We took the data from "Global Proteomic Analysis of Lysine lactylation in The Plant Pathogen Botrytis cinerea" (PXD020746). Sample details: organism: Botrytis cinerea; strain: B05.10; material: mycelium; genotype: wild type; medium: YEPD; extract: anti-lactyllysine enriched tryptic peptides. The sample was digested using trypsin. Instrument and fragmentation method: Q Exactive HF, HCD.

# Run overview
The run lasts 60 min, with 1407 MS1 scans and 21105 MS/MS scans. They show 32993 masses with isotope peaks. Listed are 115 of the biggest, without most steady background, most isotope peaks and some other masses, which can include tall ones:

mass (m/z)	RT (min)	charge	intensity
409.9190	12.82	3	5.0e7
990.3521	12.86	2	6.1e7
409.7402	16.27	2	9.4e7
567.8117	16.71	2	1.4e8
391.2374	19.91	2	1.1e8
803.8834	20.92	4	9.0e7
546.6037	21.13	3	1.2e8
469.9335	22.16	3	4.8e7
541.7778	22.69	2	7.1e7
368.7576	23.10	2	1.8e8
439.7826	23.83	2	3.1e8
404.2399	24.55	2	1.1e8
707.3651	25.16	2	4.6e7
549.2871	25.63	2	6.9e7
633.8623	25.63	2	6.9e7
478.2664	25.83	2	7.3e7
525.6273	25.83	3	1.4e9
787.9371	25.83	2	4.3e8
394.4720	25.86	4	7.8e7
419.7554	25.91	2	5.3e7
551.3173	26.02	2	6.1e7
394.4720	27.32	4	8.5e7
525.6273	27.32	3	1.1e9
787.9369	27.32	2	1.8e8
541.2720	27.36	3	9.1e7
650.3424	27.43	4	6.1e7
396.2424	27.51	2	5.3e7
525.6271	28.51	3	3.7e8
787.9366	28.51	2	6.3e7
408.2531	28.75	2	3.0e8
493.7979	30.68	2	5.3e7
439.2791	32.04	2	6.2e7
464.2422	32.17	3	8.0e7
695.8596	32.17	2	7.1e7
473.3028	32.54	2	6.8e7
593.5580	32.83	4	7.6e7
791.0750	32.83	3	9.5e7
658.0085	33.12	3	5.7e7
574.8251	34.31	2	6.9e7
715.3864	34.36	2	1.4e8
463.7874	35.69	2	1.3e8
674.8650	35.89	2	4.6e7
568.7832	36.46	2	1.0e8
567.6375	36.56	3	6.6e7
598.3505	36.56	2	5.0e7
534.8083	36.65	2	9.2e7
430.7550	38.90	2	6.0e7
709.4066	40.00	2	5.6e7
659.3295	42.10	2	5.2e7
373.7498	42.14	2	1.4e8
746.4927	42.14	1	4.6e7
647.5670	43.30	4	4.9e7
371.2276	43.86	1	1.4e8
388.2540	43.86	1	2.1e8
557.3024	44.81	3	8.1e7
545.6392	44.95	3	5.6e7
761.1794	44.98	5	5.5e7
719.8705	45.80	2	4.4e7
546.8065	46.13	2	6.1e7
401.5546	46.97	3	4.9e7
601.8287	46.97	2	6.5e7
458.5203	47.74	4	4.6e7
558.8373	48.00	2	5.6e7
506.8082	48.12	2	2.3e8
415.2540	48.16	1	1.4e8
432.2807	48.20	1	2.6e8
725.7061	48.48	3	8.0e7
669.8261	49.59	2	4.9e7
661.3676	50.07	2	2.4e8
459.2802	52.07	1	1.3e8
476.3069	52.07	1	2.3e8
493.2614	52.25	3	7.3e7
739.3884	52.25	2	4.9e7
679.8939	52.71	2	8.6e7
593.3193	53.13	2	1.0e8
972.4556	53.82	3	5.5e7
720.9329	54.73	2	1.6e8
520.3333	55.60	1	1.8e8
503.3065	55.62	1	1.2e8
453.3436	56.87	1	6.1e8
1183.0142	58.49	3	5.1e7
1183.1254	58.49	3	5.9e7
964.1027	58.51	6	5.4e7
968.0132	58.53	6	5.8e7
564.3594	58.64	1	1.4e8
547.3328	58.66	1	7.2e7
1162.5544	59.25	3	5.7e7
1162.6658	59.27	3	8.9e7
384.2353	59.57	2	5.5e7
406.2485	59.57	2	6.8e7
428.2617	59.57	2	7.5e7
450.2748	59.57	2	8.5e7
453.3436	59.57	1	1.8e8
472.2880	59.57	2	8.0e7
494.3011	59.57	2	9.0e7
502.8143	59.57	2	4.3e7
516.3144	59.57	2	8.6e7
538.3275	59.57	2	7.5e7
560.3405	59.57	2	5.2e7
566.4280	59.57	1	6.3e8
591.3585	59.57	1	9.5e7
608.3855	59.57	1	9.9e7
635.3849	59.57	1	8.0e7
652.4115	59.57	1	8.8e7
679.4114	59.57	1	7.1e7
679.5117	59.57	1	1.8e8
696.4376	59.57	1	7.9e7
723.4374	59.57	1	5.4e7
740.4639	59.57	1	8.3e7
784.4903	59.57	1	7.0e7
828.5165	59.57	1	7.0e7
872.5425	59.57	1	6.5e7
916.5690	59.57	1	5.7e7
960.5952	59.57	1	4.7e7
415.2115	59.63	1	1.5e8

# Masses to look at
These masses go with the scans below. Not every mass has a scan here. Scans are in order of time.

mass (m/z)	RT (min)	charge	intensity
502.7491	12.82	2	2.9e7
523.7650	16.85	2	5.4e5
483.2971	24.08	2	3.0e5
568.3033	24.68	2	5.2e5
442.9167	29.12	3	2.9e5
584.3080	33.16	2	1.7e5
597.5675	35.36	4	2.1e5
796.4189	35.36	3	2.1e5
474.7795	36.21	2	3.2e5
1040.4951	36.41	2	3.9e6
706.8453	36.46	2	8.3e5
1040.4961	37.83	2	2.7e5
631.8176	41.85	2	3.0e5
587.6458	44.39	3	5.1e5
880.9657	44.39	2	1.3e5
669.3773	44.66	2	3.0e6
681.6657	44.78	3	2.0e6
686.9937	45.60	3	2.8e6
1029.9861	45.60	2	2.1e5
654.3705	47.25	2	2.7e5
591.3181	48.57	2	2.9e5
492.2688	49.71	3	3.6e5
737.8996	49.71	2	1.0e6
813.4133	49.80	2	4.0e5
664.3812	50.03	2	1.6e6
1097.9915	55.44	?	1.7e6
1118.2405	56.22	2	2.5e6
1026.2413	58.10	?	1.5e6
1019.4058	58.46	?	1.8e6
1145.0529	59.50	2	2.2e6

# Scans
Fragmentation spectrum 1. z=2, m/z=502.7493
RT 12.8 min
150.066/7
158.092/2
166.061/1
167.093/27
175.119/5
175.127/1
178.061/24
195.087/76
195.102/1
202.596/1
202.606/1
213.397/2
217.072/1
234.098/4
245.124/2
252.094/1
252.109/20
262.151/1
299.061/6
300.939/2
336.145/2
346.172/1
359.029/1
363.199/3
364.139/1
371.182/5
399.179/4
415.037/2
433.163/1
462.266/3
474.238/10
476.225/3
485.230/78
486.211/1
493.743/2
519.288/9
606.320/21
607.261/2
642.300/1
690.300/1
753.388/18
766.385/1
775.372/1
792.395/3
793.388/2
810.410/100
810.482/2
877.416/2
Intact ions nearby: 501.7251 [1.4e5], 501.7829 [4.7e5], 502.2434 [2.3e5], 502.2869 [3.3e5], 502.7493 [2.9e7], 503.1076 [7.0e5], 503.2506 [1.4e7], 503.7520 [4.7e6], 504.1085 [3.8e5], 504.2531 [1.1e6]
ID: GHGFSGVTSR
Match confidence: secure, 99%
Lower-ranked matches: none found
Fragment assignments: y1-NH3 at 158.092 | a2 at 167.093 | y1 at 175.119 | b2 at 195.087 | b3-H2O at 234.098 | y2-NH3 at 245.124 | b3 at 252.109 | y2 at 262.151 | y3-NH3 at 346.172 | y3 at 363.199 | a4 at 371.182 | b4 at 399.179 | y4 at 462.266 | y9++ at 474.238 | b5 at 486.211 | p-H2O++ at 493.743 | y5 at 519.288 | y6 at 606.320 | b7 at 642.300 | y7 at 753.388 | y8-H2O at 792.395 | y8-NH3 at 793.388 | y8 at 810.410

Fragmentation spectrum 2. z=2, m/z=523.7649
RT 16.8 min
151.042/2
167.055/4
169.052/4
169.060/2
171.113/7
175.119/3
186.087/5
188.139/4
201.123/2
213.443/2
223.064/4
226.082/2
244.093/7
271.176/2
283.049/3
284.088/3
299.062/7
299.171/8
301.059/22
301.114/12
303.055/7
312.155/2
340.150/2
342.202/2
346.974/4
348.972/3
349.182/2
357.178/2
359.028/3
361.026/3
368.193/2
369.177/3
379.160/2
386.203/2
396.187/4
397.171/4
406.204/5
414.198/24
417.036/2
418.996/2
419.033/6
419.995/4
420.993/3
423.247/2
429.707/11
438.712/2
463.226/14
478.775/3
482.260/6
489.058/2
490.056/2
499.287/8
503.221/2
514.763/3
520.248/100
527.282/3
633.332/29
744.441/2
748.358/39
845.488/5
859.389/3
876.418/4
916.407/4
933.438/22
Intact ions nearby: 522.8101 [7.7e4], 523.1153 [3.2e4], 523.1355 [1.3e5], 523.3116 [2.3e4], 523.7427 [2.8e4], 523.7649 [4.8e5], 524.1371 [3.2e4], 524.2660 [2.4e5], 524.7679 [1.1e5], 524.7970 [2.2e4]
ID: LGQDIGGGSSR
Match confidence: secure, 99%
Lower-ranked matches: none found
Fragment assignments: b2 at 171.113 | y1 at 175.119 | int GQ at 186.087 | int QD at 244.093 | a3 at 271.176 | b3 at 299.171 | int GQD at 301.114 | y3 at 349.182 | int QDI at 357.178 | a4 at 386.203 | b4-H2O at 396.187 | b4-NH3 at 397.171 | y4 at 406.204 | b4 at 414.198 | y9-H2O++ at 429.707 | y9++ at 438.712 | y5 at 463.226 | a5 at 499.287 | y6-NH3 at 503.221 | p-H2O++ at 514.763 | y6 at 520.248 | b5 at 527.282 | y7 at 633.332 | y8 at 748.358 | y9-NH3 at 859.389 | y9 at 876.418 | y10-NH3 at 916.407 | y10 at 933.438

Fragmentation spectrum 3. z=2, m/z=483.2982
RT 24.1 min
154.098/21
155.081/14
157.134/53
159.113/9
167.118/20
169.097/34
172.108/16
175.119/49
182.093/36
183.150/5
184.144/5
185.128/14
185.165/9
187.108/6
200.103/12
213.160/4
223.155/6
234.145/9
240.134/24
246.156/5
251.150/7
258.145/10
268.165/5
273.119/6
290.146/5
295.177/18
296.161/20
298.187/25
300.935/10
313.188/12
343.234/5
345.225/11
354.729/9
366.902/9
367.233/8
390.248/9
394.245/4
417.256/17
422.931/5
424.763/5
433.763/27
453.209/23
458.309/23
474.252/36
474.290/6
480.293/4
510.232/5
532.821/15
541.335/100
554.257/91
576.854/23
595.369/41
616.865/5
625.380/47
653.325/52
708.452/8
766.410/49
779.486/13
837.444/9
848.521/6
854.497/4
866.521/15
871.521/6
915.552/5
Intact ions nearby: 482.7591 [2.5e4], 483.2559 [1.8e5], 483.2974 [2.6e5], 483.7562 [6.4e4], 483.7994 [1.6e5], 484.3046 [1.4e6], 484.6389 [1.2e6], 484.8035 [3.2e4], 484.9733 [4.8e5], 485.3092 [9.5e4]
ID: VSALHLVAR
Match confidence: secure, 99%
Lower-ranked matches: none found
Fragment assignments: a2 at 159.113 | b2-H2O at 169.097 | y1 at 175.119 | b2 at 187.108 | b3-H2O at 240.134 | y2 at 246.156 | b3 at 258.145 | y5++ at 298.187 | y3 at 345.225 | y6++ at 354.729 | y7++ at 390.248 | y8-H2O++ at 424.763 | y8++ at 433.763 | y4 at 458.309 | p-H2O++ at 474.290 | y5 at 595.369 | y6 at 708.452 | y7 at 779.486 | y8 at 866.521
Looks chimeric with: QALVTYDR (2+, m/z 483.26): b2 at 200.103 | y2 at 290.146 | b3 at 313.188 | y3 at 453.209 | y4 at 554.257 | y5 at 653.325 | y6 at 766.410 | y7 at 837.444

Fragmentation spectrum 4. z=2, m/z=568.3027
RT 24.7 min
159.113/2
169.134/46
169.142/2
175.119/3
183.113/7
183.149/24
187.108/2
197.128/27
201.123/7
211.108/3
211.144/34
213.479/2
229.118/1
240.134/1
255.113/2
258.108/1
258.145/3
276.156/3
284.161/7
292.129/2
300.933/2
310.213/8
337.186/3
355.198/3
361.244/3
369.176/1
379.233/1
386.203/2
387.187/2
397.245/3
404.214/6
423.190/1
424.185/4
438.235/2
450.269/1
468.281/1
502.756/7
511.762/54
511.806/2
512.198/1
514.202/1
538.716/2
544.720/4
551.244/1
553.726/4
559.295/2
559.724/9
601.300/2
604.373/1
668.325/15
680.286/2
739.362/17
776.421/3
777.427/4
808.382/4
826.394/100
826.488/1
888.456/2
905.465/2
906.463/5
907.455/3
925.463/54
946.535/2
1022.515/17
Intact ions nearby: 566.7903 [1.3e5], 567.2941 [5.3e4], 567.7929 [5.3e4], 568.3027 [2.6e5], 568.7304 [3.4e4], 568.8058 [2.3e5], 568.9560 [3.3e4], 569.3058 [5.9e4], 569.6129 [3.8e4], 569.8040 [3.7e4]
ID: LPVSATYQEK
Match confidence: secure, 99%
Lower-ranked matches: none found
Fragment assignments: int VS-CO at 159.113 | int PV-CO at 169.134 | a2 at 183.149 | int VS at 187.108 | int PV at 197.128 | b2 at 211.144 | int QE at 258.108 | y2-H2O at 258.145 | y2 at 276.156 | int PVS at 284.161 | int YQ at 292.129 | b3 at 310.213 | int PVSA at 355.198 | b4-H2O at 379.233 | y3-H2O at 386.203 | y3-NH3 at 387.187 | b4 at 397.245 | y3 at 404.214 | int SATY at 423.190 | b5-H2O at 450.269 | b5 at 468.281 | y9-H2O++ at 502.756 | y9++ at 511.762 | p-H2O++ at 559.295 | y5 at 668.325 | y6 at 739.362 | y7-H2O at 808.382 | y7 at 826.394 | y8-H2O at 907.455 | y8 at 925.463 | y9 at 1022.515

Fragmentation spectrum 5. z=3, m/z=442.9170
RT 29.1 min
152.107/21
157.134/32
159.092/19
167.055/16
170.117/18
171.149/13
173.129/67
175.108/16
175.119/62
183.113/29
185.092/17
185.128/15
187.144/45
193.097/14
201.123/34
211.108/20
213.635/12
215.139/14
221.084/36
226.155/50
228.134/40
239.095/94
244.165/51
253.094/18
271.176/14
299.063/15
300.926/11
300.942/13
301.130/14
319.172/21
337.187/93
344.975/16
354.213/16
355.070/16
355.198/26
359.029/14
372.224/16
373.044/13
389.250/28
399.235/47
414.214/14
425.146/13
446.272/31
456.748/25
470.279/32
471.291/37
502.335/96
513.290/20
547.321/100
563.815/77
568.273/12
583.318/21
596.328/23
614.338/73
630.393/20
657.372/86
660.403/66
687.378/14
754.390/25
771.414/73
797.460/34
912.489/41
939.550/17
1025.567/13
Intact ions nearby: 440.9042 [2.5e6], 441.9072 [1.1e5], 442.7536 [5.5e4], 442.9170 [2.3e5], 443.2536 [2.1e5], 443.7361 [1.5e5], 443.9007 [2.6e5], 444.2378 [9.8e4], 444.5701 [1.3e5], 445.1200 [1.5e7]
ID: VTTLDHLTGK[hydroxyisobutyryl]R
Match confidence: probable, 90%
Lower-ranked matches: none found
Fragment assignments: a2 at 173.129 | y1 at 175.119 | b2-H2O at 183.113 | b2 at 201.123 | y2-NH3 at 372.224 | y2 at 389.250 | y6++ at 399.235 | y3 at 446.272 | y7++ at 456.748 | y8++ at 513.290 | y4 at 547.321 | y9++ at 563.815 | y10++ at 614.338 | y5 at 660.403 | y6 at 797.460 | y7 at 912.489 | y8 at 1025.567

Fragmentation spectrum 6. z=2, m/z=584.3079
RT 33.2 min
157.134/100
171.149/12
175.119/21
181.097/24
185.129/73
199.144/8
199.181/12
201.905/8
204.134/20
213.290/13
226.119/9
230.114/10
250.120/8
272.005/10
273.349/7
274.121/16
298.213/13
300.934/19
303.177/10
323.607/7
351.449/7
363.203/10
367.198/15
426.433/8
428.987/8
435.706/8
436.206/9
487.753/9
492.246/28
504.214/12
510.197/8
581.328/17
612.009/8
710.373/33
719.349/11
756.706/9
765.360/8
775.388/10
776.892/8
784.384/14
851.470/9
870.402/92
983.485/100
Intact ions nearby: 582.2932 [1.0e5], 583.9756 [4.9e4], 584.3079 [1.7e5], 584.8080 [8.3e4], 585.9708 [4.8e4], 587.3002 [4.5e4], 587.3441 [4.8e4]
ID: ALLC[Carbamidomethyl]EK[hydroxyisobutyryl]YGK
Match confidence: probable, 90%
Lower-ranked matches: none found
Fragment assignments: a2 at 157.134 | b2 at 185.129 | y2 at 204.134 | int LC[Carbamidomethyl] at 274.121 | b3 at 298.213 | y3 at 367.198 | y6++ at 435.706 | y7++ at 492.246 | int C[Carbamidomethyl]EK[hydroxyisobutyryl] at 504.214 | y4 at 581.328 | y5 at 710.373 | b6-NH3 at 784.384 | y6 at 870.402 | y7 at 983.485

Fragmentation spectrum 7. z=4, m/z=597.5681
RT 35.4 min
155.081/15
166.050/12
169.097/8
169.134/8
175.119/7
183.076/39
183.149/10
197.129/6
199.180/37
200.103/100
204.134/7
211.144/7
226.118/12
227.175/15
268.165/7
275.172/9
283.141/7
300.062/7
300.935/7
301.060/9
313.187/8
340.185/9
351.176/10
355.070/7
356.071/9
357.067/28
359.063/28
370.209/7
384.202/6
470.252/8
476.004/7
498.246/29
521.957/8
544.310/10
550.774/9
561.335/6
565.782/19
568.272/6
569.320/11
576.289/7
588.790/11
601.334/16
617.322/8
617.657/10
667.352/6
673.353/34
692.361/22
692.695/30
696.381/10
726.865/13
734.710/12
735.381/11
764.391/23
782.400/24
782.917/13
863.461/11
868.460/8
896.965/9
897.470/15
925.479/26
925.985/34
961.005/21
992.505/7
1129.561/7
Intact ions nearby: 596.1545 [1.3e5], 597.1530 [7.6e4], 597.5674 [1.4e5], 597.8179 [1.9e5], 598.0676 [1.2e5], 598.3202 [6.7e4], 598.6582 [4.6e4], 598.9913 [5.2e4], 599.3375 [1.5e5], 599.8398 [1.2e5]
ID: AQIGPAGGGLIHSVHEVYGPATAGK
Match confidence: secure, 99%
Lower-ranked matches: none found
Fragment assignments: int GP at 155.081 | int PA at 169.097 | b2-NH3 at 183.076 | int LI-CO at 199.180 | b2 at 200.103 | y2 at 204.134 | int GPA at 226.118 | int LI at 227.175 | int IGP at 268.165 | y3 at 275.172 | int GPAG at 283.141 | b3 at 313.187 | b4 at 370.209 | y6 at 544.310 | y7 at 601.334 | y19+++ at 617.322 | y19+++ iso1 at 617.657 | y21+++ at 673.353 | y22+++ at 692.361 | y22+++ iso1 at 692.695 | y14++ at 726.865 | y8 at 764.391 | y9 at 863.461 | y17++ at 868.460 | y18++ at 896.965 | y18++ iso1 at 897.470 | y19++ at 925.479 | y19++ iso1 at 925.985 | y20++ at 961.005 | y10 at 992.505 | y11 at 1129.561

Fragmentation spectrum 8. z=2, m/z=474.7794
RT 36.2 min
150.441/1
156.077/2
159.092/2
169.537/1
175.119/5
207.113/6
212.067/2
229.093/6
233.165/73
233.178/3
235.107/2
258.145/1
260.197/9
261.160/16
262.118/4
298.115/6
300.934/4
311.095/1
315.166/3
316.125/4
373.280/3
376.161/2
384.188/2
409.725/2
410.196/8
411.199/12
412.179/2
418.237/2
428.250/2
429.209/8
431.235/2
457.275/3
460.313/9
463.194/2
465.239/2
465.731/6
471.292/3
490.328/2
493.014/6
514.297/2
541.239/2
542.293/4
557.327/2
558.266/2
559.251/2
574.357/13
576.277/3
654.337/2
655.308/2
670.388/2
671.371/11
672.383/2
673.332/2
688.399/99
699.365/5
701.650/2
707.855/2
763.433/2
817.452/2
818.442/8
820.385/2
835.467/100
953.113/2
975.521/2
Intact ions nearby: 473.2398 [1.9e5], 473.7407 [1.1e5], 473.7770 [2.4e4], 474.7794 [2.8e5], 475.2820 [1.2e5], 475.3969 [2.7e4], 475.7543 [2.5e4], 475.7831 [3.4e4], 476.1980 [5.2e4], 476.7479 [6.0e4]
ID: IFNNSLLK
Match confidence: secure, 99%
Lower-ranked matches: none found
Fragment assignments: int NN at 229.093 | a2 at 233.165 | y2 at 260.197 | b2 at 261.160 | int FN at 262.118 | int NNS-H2O at 298.115 | int NSL at 315.166 | int NNS at 316.125 | y3 at 373.280 | int FNN at 376.161 | y7-NH3++ at 409.725 | y7++ at 418.237 | int NSLL at 428.250 | int NNSL at 429.209 | y4 at 460.313 | int FNNS at 463.194 | y5-NH3 at 557.327 | b5-H2O at 558.266 | b5-NH3 at 559.251 | y5 at 574.357 | b5 at 576.277 | y6-H2O at 670.388 | y6-NH3 at 671.371 | y6 at 688.399 | y7-H2O at 817.452 | y7-NH3 at 818.442 | y7 at 835.467

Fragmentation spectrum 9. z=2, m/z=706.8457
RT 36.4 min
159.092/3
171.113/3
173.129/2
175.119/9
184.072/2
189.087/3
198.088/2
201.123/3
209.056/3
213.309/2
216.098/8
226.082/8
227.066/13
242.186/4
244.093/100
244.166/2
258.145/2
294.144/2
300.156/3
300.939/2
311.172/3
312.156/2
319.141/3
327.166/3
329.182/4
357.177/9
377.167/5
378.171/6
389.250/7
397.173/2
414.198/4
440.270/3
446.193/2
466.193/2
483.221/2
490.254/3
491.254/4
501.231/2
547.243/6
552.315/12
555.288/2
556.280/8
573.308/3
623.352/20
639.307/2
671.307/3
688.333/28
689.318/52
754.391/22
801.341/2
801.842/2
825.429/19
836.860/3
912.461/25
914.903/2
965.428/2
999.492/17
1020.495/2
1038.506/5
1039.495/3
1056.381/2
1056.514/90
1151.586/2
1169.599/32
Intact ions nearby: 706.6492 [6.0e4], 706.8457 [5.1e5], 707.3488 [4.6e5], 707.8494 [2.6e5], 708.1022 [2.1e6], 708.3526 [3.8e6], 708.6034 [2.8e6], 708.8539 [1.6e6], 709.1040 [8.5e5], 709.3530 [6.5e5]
ID: DQIGSSAMAYK[hydroxyisobutyryl]R
Match confidence: probable, 90%
Lower-ranked matches: none found
Fragment assignments: int IG at 171.113 | y1 at 175.119 | a2 at 216.098 | b2-H2O at 226.082 | b2-NH3 at 227.066 | b2 at 244.093 | int IGS at 258.145 | a3 at 329.182 | b3 at 357.177 | y2 at 389.250 | b4-NH3 at 397.173 | b4 at 414.198 | b5-H2O at 483.221 | b5 at 501.231 | y3 at 552.315 | y4 at 623.352 | y5 at 754.391 | y6 at 825.429 | y7 at 912.461 | y8 at 999.492 | y9-H2O at 1038.506 | y9-NH3 at 1039.495 | y9 at 1056.514 | y10-H2O at 1151.586 | y10 at 1169.599

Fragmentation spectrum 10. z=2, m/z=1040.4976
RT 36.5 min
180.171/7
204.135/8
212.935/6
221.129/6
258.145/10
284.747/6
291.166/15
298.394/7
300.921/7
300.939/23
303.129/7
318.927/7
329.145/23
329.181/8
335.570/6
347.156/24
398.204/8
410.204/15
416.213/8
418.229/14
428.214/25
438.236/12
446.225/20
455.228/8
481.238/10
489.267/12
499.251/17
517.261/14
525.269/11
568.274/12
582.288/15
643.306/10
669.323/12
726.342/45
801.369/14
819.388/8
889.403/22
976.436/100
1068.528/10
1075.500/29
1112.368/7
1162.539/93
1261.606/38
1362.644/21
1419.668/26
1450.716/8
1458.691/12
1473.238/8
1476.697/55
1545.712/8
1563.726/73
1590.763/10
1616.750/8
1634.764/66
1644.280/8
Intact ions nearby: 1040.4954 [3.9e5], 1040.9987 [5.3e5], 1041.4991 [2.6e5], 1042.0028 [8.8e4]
ID: TSTGVASGGTVSVSYGSGSFSGK
Match confidence: secure, 99%
Lower-ranked matches: none found
Fragment assignments: y2 at 204.135 | int TGV at 258.145 | y3 at 291.166 | int SGGT at 303.129 | b4-H2O at 329.145 | int TGVA at 329.181 | b4 at 347.156 | a5 at 418.229 | b5-H2O at 428.214 | y4 at 438.236 | b5 at 446.225 | a6 at 489.267 | b6-H2O at 499.251 | b6 at 517.261 | y5 at 525.269 | y6 at 582.288 | b8-H2O at 643.306 | y7 at 669.323 | y8 at 726.342 | b10-H2O at 801.369 | b10 at 819.388 | y9 at 889.403 | y10 at 976.436 | y11 at 1075.500 | y12 at 1162.539 | y13 at 1261.606 | y14 at 1362.644 | y15 at 1419.668 | y16-H2O at 1458.691 | y16 at 1476.697 | y17-H2O at 1545.712 | y17 at 1563.726 | y18-H2O at 1616.750 | y18 at 1634.764

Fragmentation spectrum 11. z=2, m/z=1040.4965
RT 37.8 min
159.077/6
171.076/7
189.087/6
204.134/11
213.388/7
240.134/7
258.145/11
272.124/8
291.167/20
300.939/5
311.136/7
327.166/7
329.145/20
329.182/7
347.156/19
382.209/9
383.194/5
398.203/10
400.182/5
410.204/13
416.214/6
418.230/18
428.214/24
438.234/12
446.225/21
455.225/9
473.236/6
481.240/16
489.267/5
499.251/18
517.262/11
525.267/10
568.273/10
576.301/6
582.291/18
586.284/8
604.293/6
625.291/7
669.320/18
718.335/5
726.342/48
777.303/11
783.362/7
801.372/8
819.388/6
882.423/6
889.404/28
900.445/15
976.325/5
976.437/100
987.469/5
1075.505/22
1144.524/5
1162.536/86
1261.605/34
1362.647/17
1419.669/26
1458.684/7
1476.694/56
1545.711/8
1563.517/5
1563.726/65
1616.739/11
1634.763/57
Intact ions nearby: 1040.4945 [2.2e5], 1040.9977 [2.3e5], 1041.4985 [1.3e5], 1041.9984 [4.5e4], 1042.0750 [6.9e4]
The same precursor as scan 10. Shared peaks include scan 10's y11, y12, y13, y14, y15, y16, y17 and y18.
ID: TSTGVASGGTVSVSYGSGSFSGK
Match confidence: secure, 99%
Lower-ranked matches: none found
Fragment assignments: int TG at 159.077 | b2-H2O at 171.076 | b2 at 189.087 | y2 at 204.134 | int TGV-H2O at 240.134 | int TGV at 258.145 | b3-H2O at 272.124 | y3 at 291.167 | b4-H2O at 329.145 | int TGVA at 329.182 | b4 at 347.156 | a5 at 418.230 | b5-H2O at 428.214 | y4 at 438.234 | b5 at 446.225 | a6 at 489.267 | b6-H2O at 499.251 | b6 at 517.262 | y5 at 525.267 | a7 at 576.301 | y6 at 582.291 | b7-H2O at 586.284 | b7 at 604.293 | y7 at 669.320 | b9 at 718.335 | y8 at 726.342 | b10-H2O at 801.372 | b10 at 819.388 | y9 at 889.404 | b11-H2O at 900.445 | y10 at 976.437 | b12-H2O at 987.469 | y11 at 1075.505 | y12-H2O at 1144.524 | y12 at 1162.536 | y13 at 1261.605 | y14 at 1362.647 | y15 at 1419.669 | y16-H2O at 1458.684 | y16 at 1476.694 | y17-H2O at 1545.711 | y17 at 1563.726 | y18 at 1634.763

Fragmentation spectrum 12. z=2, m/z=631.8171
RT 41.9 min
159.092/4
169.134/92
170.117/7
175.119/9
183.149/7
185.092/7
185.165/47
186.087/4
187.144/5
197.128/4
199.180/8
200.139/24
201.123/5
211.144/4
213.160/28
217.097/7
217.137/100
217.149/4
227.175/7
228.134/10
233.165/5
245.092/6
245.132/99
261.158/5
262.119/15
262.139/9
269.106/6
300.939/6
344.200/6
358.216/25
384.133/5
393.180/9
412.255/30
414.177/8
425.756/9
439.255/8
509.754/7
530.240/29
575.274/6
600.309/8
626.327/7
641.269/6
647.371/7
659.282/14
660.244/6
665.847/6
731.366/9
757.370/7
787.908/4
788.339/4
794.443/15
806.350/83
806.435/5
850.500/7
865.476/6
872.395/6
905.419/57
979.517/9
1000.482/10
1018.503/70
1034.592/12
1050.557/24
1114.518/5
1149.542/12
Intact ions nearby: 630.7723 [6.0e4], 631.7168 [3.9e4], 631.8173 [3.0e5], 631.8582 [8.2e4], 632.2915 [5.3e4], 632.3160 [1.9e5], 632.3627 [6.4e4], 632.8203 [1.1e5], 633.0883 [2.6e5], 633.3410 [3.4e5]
ID: LMLVFEHMDK
Match confidence: secure, 99%
Lower-ranked matches: none found
Fragment assignments: int LV-CO at 185.165 | int LV at 213.160 | a2 at 217.137 | b2 at 245.132 | y2 at 262.139 | int HM at 269.106 | int MLV at 344.200 | b3 at 358.216 | int HMD at 384.133 | y3 at 393.180 | int FEH at 414.177 | y8++ at 509.754 | y4 at 530.240 | y9++ at 575.274 | y5-H2O at 641.269 | y5 at 659.282 | y6-H2O at 788.339 | y6 at 806.350 | y7 at 905.419 | y8 at 1018.503 | y9 at 1149.542

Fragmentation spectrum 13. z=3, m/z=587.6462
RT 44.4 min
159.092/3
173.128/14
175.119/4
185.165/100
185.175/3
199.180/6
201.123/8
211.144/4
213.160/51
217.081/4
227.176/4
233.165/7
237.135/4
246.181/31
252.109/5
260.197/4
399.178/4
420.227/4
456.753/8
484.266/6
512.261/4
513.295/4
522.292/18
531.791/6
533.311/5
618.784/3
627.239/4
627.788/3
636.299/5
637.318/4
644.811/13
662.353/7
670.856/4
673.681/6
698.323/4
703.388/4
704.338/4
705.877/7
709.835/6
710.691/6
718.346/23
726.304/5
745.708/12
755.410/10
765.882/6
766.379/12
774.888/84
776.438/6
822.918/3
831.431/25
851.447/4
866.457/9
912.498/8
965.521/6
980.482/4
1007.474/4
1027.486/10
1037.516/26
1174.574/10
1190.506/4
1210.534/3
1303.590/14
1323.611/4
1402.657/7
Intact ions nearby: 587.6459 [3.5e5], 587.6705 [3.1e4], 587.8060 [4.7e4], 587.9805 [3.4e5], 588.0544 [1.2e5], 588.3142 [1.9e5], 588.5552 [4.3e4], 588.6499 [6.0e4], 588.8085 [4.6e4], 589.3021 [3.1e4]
ID: VLLFNHGEK[hydroxyisobutyryl]DFEVK
Match confidence: probable, 90%
Lower-ranked matches: none found
Fragment assignments: a2 at 185.165 | int LL-CO at 199.180 | b2 at 213.160 | int LL at 227.176 | y2 at 246.181 | int NH at 252.109 | int FNH at 399.178 | int LFNH at 512.261 | y4 at 522.292 | y10-NH3++ at 636.299 | y5 at 637.318 | y10++ at 644.811 | y11-NH3++ at 709.835 | y11++ at 718.346 | y12-H2O++ at 765.882 | y12-NH3++ at 766.379 | y12++ at 774.888 | y13-NH3++ at 822.918 | y13++ at 831.431 | y6 at 851.447 | y8 at 1037.516 | y9 at 1174.574

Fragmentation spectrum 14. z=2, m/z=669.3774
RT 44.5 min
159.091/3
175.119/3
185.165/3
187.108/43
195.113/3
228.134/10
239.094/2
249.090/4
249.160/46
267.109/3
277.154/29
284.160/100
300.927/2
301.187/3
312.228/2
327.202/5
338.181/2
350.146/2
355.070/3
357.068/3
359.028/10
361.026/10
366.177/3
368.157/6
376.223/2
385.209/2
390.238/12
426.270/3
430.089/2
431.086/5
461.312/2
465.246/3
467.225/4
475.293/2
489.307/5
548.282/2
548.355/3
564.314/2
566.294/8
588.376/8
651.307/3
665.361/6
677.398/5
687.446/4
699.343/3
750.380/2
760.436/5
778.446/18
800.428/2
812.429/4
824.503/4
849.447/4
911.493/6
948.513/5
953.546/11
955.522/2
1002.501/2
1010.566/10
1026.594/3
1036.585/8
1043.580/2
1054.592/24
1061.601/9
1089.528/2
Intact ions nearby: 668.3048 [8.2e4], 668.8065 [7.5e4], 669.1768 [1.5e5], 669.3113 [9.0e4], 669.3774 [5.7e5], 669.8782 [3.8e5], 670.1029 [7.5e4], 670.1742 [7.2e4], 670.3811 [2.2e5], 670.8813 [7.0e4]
ID: YILVVVHETPPA
Match confidence: secure, 99%
Lower-ranked matches: none found
Fragment assignments: y2 at 187.108 | int PP at 195.113 | a2 at 249.160 | int HE at 267.109 | b2 at 277.154 | y3 at 284.160 | int LVV at 312.228 | int HET-H2O at 350.146 | int VHE at 366.177 | int HET at 368.157 | y4 at 385.209 | b3 at 390.238 | a4 at 461.312 | int VVHE at 465.246 | int VHET at 467.225 | b4 at 489.307 | b5 at 588.376 | y6 at 651.307 | b6 at 687.446 | y7 at 750.380 | b7 at 824.503 | y8 at 849.447 | y9 at 948.513 | b8 at 953.546 | a9 at 1026.594 | b9-H2O at 1036.585 | y10-H2O at 1043.580 | b9 at 1054.592 | y10 at 1061.601

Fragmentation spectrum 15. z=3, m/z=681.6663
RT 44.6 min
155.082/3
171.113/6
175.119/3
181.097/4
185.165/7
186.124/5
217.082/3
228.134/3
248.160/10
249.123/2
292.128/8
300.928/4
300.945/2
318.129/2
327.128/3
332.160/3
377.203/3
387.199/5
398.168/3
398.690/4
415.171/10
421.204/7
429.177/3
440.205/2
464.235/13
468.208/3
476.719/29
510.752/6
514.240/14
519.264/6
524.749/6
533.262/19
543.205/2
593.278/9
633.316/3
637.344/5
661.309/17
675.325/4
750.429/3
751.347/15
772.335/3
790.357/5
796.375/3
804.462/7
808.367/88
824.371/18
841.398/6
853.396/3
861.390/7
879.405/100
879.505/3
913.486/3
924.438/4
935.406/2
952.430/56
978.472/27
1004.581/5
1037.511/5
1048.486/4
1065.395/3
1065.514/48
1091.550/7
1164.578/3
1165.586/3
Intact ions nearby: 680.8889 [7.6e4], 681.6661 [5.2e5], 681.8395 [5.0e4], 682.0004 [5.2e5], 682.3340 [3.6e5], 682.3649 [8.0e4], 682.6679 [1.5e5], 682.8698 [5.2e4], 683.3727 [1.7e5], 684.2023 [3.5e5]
ID: NYHVFYQLVAGASESETK
Match confidence: secure, 99%
Lower-ranked matches: none found
Fragment assignments: int VA at 171.113 | int SE at 217.082 | int VAG at 228.134 | y2 at 248.160 | int YQ at 292.128 | int SET at 318.129 | y3 at 377.203 | b3 at 415.171 | y9++ at 440.205 | y4 at 464.235 | b7-NH3++ at 468.208 | b7++ at 476.719 | b4 at 514.240 | b8-NH3++ at 524.749 | b8++ at 533.262 | y5 at 593.278 | a5 at 633.316 | b5 at 661.309 | y7 at 751.347 | y8-H2O at 790.357 | a6 at 796.375 | y8 at 808.367 | b6 at 824.371 | y9-H2O at 861.390 | y9 at 879.405 | a7 at 924.438 | b7-NH3 at 935.406 | b7 at 952.430 | y10 at 978.472 | b8-NH3 at 1048.486 | b8 at 1065.514 | y11 at 1091.550 | b9 at 1164.578 | b9 iso1 at 1165.586

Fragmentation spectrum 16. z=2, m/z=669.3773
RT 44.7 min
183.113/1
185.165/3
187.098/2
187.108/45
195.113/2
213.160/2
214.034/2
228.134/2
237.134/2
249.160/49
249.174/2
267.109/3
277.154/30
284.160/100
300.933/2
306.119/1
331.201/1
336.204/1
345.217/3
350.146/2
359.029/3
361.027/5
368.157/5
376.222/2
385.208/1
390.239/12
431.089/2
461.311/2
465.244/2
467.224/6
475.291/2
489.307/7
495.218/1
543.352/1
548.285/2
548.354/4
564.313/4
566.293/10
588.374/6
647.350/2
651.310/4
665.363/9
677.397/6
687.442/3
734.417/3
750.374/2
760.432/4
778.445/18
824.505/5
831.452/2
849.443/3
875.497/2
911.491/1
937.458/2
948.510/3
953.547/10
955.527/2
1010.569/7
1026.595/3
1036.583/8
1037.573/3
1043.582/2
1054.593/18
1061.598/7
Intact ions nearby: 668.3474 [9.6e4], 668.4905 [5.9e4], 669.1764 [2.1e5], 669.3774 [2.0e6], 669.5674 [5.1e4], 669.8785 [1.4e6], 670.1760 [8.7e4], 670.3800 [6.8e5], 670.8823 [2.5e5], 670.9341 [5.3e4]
Same precursor as scan 14 and at about the same time. The peaks in common include scan 14's y2, y3, y4, y6, y7, y8, y9 and y10.
ID: YILVVVHETPPA
Match confidence: secure, 99%
Lower-ranked matches: none found
Fragment assignments: int LV-CO at 185.165 | y2 at 187.108 | int PP at 195.113 | int LV at 213.160 | int VH at 237.134 | a2 at 249.160 | int HE at 267.109 | b2 at 277.154 | y3 at 284.160 | int VVH at 336.204 | int HET-H2O at 350.146 | int HET at 368.157 | y4 at 385.208 | b3 at 390.239 | a4 at 461.311 | int VVHE at 465.244 | int VHET at 467.224 | b4 at 489.307 | b5 at 588.374 | y6 at 651.310 | b6 at 687.442 | y7 at 750.374 | b7 at 824.505 | y8 at 849.443 | y9 at 948.510 | b8 at 953.547 | a9 at 1026.595 | b9-H2O at 1036.583 | y10-H2O at 1043.582 | b9 at 1054.593 | y10 at 1061.598

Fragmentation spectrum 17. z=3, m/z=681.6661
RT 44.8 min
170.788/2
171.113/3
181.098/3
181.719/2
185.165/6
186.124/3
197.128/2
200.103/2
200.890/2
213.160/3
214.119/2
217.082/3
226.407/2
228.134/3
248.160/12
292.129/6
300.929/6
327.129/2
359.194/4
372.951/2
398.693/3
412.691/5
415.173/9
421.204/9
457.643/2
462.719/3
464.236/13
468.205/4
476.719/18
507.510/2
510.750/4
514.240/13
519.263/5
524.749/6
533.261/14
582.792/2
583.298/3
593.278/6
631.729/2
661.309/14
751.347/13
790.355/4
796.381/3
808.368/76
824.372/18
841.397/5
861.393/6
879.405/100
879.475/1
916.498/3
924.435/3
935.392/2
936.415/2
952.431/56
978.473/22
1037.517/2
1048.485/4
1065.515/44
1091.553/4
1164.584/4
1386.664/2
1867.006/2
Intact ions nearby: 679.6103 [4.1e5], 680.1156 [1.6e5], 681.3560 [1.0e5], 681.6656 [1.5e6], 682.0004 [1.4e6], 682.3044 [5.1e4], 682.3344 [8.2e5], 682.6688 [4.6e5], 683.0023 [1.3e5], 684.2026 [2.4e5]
The same precursor as scan 15 and at about the same time. The peaks in common include that scan's y2, y4, y5, y7, y8, y9, y10 and y11.
ID: NYHVFYQLVAGASESETK
Match confidence: secure, 99%
Lower-ranked matches: none found
Fragment assignments: int VA at 171.113 | int LV-CO at 185.165 | int AGA at 200.103 | int LV at 213.160 | int SE at 217.082 | int VAG at 228.134 | y2 at 248.160 | int YQ at 292.129 | y3-H2O at 359.194 | b6++ at 412.691 | b3 at 415.173 | y4 at 464.236 | b7-NH3++ at 468.205 | b7++ at 476.719 | b4 at 514.240 | b8-NH3++ at 524.749 | b8++ at 533.261 | b9++ at 582.792 | y5 at 593.278 | b5 at 661.309 | y7 at 751.347 | y8-H2O at 790.355 | a6 at 796.381 | y8 at 808.368 | b6 at 824.372 | y9-H2O at 861.393 | y9 at 879.405 | a7 at 924.435 | b7 at 952.431 | y10 at 978.473 | a8 at 1037.517 | b8-NH3 at 1048.485 | b8 at 1065.515 | y11 at 1091.553 | b9 at 1164.584

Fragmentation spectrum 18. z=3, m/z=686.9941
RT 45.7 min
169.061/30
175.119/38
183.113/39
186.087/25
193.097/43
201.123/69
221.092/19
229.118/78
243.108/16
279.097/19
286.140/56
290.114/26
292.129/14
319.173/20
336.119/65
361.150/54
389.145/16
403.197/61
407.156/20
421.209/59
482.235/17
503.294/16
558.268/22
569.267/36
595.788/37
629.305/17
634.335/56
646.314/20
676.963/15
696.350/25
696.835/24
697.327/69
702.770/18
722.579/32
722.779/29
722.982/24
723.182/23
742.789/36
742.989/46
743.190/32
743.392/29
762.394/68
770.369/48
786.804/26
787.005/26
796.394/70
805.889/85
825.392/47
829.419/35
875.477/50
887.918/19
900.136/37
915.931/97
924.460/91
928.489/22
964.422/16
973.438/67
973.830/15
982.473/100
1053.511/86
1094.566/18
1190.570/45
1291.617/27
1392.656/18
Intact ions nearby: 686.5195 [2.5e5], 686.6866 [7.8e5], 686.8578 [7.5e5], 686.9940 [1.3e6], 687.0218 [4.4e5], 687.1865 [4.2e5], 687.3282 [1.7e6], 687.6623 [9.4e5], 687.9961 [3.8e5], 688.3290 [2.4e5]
ID: LDGYAFTTHAWVQSYGSR
Match confidence: secure, 99%
Lower-ranked matches: none found
Fragment assignments: y1 at 175.119 | int GY-CO at 193.097 | a2 at 201.123 | int GY at 221.092 | b2 at 229.118 | b3 at 286.140 | int GYA at 292.129 | y3 at 319.173 | int DGY at 336.119 | int DGYA at 407.156 | int AFTT at 421.209 | y4 at 482.235 | y5 at 569.267 | y10++ at 595.788 | y11++ at 646.314 | y12++ at 696.835 | y6 at 697.327 | y13++ at 770.369 | y7 at 796.394 | y14++ at 805.889 | y16++ at 915.931 | y17++ at 973.438 | y8 at 982.473 | y9 at 1053.511 | y10 at 1190.570 | y11 at 1291.617 | y12 at 1392.656

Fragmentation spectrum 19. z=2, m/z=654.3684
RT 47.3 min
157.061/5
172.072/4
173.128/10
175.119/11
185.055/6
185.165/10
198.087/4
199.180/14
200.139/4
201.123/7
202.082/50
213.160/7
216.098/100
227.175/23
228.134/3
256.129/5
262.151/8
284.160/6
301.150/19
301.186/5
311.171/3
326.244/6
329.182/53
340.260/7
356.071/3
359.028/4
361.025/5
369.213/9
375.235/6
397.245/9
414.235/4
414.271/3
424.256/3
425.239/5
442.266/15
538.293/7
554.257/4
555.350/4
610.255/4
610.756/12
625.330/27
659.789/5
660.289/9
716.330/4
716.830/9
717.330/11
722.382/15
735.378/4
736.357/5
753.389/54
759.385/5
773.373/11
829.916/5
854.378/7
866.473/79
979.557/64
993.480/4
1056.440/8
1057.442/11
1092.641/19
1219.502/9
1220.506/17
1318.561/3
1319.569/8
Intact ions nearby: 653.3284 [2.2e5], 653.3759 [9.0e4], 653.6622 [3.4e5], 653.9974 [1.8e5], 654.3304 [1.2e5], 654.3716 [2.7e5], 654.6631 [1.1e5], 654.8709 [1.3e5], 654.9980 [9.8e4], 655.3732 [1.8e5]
ID: TNILLQSYISR
Match confidence: secure, 99%
Lower-ranked matches: none found
Fragment assignments: int IS-CO at 173.128 | y1 at 175.119 | b2-H2O at 198.087 | int IL-CO at 199.180 | int NI-CO at 200.139 | int IS at 201.123 | b2 at 216.098 | int IL at 227.175 | int NI at 228.134 | y2 at 262.151 | a3 at 301.186 | b3-H2O at 311.171 | b3 at 329.182 | int ILL at 340.260 | y3 at 375.235 | a4 at 414.271 | b4-H2O at 424.256 | b4-NH3 at 425.239 | b4 at 442.266 | y4 at 538.293 | b5 at 555.350 | y5 at 625.330 | y6-H2O at 735.378 | y6-NH3 at 736.357 | y6 at 753.389 | y7 at 866.473 | y8 at 979.557 | y9 at 1092.641
Looks chimeric with: SNVILLVYSDHYSYER (3+, m/z 653.33): b2 at 202.082 | b3 at 301.150 | b4 at 414.235 | y4 at 554.257 | y6 at 854.378 | y8 at 1056.440 | y9 at 1219.502 | y10 at 1318.561

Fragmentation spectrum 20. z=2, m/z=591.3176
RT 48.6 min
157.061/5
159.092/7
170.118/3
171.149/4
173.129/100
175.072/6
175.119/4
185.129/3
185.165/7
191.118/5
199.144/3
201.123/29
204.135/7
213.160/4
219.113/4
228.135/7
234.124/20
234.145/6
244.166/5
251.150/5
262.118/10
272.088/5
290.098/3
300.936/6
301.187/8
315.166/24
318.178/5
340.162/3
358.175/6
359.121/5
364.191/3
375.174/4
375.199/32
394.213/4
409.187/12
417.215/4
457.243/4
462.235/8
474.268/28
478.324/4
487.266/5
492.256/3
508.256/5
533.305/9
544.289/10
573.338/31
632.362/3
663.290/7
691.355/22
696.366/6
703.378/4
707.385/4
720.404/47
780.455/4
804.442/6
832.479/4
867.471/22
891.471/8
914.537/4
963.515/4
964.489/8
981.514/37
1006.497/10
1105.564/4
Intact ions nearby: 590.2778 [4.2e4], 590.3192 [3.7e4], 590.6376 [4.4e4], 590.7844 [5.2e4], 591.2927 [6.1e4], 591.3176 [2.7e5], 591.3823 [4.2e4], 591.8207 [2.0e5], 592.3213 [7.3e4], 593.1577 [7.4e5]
ID: SINFFVVGNGK
Match confidence: secure, 98%
Lower-ranked matches: none found
Fragment assignments: int VV-CO at 171.149 | a2 at 173.129 | int VV at 199.144 | b2 at 201.123 | y2 at 204.135 | int IN at 228.135 | int NF-CO at 234.124 | int NF at 262.118 | b3 at 315.166 | y3 at 318.178 | y4-NH3 at 358.175 | y4 at 375.199 | int FFV at 394.213 | int NFF at 409.187 | y5-NH3 at 457.243 | b4 at 462.235 | y5 at 474.268 | int NFFV at 508.256 | y6 at 573.338 | y7-NH3 at 703.378 | y7 at 720.404 | y8 at 867.471 | y9-NH3 at 964.489 | y9 at 981.514

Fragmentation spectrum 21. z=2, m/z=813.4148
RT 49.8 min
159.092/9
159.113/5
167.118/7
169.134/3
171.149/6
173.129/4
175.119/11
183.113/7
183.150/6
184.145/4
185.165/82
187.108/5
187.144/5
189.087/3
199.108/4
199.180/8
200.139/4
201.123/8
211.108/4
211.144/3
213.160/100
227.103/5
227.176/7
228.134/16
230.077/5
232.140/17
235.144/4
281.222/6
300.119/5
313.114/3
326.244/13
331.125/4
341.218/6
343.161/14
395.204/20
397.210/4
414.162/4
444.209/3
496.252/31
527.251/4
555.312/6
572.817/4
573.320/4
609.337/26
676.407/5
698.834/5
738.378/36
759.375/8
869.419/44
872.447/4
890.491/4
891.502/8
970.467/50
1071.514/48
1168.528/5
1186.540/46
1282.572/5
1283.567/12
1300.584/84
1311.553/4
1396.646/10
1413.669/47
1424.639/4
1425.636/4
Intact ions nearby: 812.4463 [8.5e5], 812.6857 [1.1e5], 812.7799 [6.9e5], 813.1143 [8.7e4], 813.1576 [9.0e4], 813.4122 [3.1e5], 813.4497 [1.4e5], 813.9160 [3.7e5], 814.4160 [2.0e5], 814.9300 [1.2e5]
ID: VLLNDTTMELTYGR
Match confidence: secure, 99%
Lower-ranked matches: none found
Fragment assignments: y1 at 175.119 | a2 at 185.165 | int LL-CO at 199.180 | int LN-CO at 200.139 | b2 at 213.160 | int LL at 227.176 | int LN at 228.134 | int ND at 230.077 | y2 at 232.140 | int NDT-H2O at 313.114 | b3 at 326.244 | int NDT at 331.125 | int LLN at 341.218 | int LND at 343.161 | y3 at 395.204 | int LNDT at 444.209 | y4 at 496.252 | y9-H2O++ at 527.251 | b5 at 555.312 | y5 at 609.337 | y6 at 738.378 | y7 at 869.419 | y8 at 970.467 | y9 at 1071.514 | y10-H2O at 1168.528 | y10 at 1186.540 | y11-H2O at 1282.572 | y11-NH3 at 1283.567 | y11 at 1300.584 | y12-NH3 at 1396.646 | y12 at 1413.669

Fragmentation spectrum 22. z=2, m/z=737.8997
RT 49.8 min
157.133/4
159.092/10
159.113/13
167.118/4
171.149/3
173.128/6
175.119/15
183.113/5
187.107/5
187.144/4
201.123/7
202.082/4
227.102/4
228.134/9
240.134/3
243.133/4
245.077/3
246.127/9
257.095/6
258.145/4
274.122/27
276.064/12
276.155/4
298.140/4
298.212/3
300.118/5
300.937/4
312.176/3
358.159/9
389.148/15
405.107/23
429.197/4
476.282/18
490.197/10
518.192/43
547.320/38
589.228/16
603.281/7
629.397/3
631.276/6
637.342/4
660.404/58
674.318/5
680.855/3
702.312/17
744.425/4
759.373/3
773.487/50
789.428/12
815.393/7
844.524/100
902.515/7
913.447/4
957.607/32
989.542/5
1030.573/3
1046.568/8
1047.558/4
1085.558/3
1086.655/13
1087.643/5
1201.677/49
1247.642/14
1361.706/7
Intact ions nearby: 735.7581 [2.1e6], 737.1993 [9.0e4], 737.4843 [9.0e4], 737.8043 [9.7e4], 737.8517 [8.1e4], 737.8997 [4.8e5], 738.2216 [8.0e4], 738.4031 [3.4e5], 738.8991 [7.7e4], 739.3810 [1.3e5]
ID: IC[Carbamidomethyl]DEIAIIASK[hydroxyisobutyryl]R
Match confidence: probable, 90%
Lower-ranked matches: none found
Fragment assignments: y1 at 175.119 | int EI at 243.133 | int DE at 245.077 | a2 at 246.127 | b2 at 274.122 | int C[Carbamidomethyl]D at 276.064 | int IAI at 298.212 | int DEI at 358.159 | b3 at 389.148 | int C[Carbamidomethyl]DE at 405.107 | int DEIA at 429.197 | y3 at 476.282 | a4 at 490.197 | b4 at 518.192 | y4 at 547.320 | a5 at 603.281 | b5 at 631.276 | y5 at 660.404 | a6 at 674.318 | b6 at 702.312 | y6 at 773.487 | b7 at 815.393 | y7 at 844.524 | y8 at 957.607 | y9 at 1086.655 | y10 at 1201.677 | y11 at 1361.706

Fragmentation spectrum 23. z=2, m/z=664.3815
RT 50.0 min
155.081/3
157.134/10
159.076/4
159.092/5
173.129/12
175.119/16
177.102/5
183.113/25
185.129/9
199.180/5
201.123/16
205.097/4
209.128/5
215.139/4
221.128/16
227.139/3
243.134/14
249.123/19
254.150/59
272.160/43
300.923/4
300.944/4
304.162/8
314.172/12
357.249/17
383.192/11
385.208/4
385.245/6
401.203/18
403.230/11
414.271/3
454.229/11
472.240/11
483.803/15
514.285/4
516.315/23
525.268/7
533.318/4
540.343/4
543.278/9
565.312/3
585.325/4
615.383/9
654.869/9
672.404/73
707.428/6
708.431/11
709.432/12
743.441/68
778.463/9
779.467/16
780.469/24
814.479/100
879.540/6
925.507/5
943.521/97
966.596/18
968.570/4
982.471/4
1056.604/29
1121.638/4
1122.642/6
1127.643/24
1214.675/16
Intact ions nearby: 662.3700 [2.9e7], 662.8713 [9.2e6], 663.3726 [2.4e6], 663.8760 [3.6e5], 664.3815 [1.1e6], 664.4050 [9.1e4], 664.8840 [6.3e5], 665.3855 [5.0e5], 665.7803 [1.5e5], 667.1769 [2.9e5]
ID: ISALEAAGVIVER
Match confidence: secure, 99%
Lower-ranked matches: none found
Fragment assignments: int AL-CO at 157.134 | int SA at 159.076 | a2 at 173.129 | y1 at 175.119 | b2-H2O at 183.113 | int AL at 185.129 | b2 at 201.123 | int LE-CO at 215.139 | int LE at 243.134 | b3-H2O at 254.150 | b3 at 272.160 | y2 at 304.162 | int ALE at 314.172 | a4 at 357.249 | int ALEA at 385.208 | b4 at 385.245 | int SALE at 401.203 | y3 at 403.230 | b5 at 514.285 | y4 at 516.315 | b6 at 585.325 | y5 at 615.383 | y6 at 672.404 | y7 at 743.441 | y8 at 814.479 | y9-H2O at 925.507 | y9 at 943.521 | y10 at 1056.604 | y11 at 1127.643 | y12 at 1214.675

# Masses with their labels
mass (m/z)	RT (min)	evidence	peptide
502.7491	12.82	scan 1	GHGFSGVTSR
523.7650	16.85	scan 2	LGQDIGGGSSR
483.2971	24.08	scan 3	VSALHLVAR
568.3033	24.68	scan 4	LPVSATYQEK
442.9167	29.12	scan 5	VTTLDHLTGK[hydroxyisobutyryl]R
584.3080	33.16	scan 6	ALLC[Carbamidomethyl]EK[hydroxyisobutyryl]YGK
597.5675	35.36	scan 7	AQIGPAGGGLIHSVHEVYGPATAGK
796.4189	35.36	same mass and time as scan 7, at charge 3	AQIGPAGGGLIHSVHEVYGPATAGK
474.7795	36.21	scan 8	IFNNSLLK
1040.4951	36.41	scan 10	TSTGVASGGTVSVSYGSGSFSGK
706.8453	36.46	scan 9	DQIGSSAMAYK[hydroxyisobutyryl]R
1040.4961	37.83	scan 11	TSTGVASGGTVSVSYGSGSFSGK
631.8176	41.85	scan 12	LMLVFEHMDK
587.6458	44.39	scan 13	VLLFNHGEK[hydroxyisobutyryl]DFEVK
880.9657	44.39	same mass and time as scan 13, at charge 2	VLLFNHGEK[hydroxyisobutyryl]DFEVK
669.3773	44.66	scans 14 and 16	YILVVVHETPPA
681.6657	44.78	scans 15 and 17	NYHVFYQLVAGASESETK
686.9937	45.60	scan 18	LDGYAFTTHAWVQSYGSR
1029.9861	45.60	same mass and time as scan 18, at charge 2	LDGYAFTTHAWVQSYGSR
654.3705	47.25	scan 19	TNILLQSYISR
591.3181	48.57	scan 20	SINFFVVGNGK
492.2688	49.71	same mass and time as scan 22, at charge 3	IC[Carbamidomethyl]DEIAIIASK[hydroxyisobutyryl]R
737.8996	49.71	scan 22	IC[Carbamidomethyl]DEIAIIASK[hydroxyisobutyryl]R
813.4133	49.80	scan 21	VLLNDTTMELTYGR
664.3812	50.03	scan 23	ISALEAAGVIVER
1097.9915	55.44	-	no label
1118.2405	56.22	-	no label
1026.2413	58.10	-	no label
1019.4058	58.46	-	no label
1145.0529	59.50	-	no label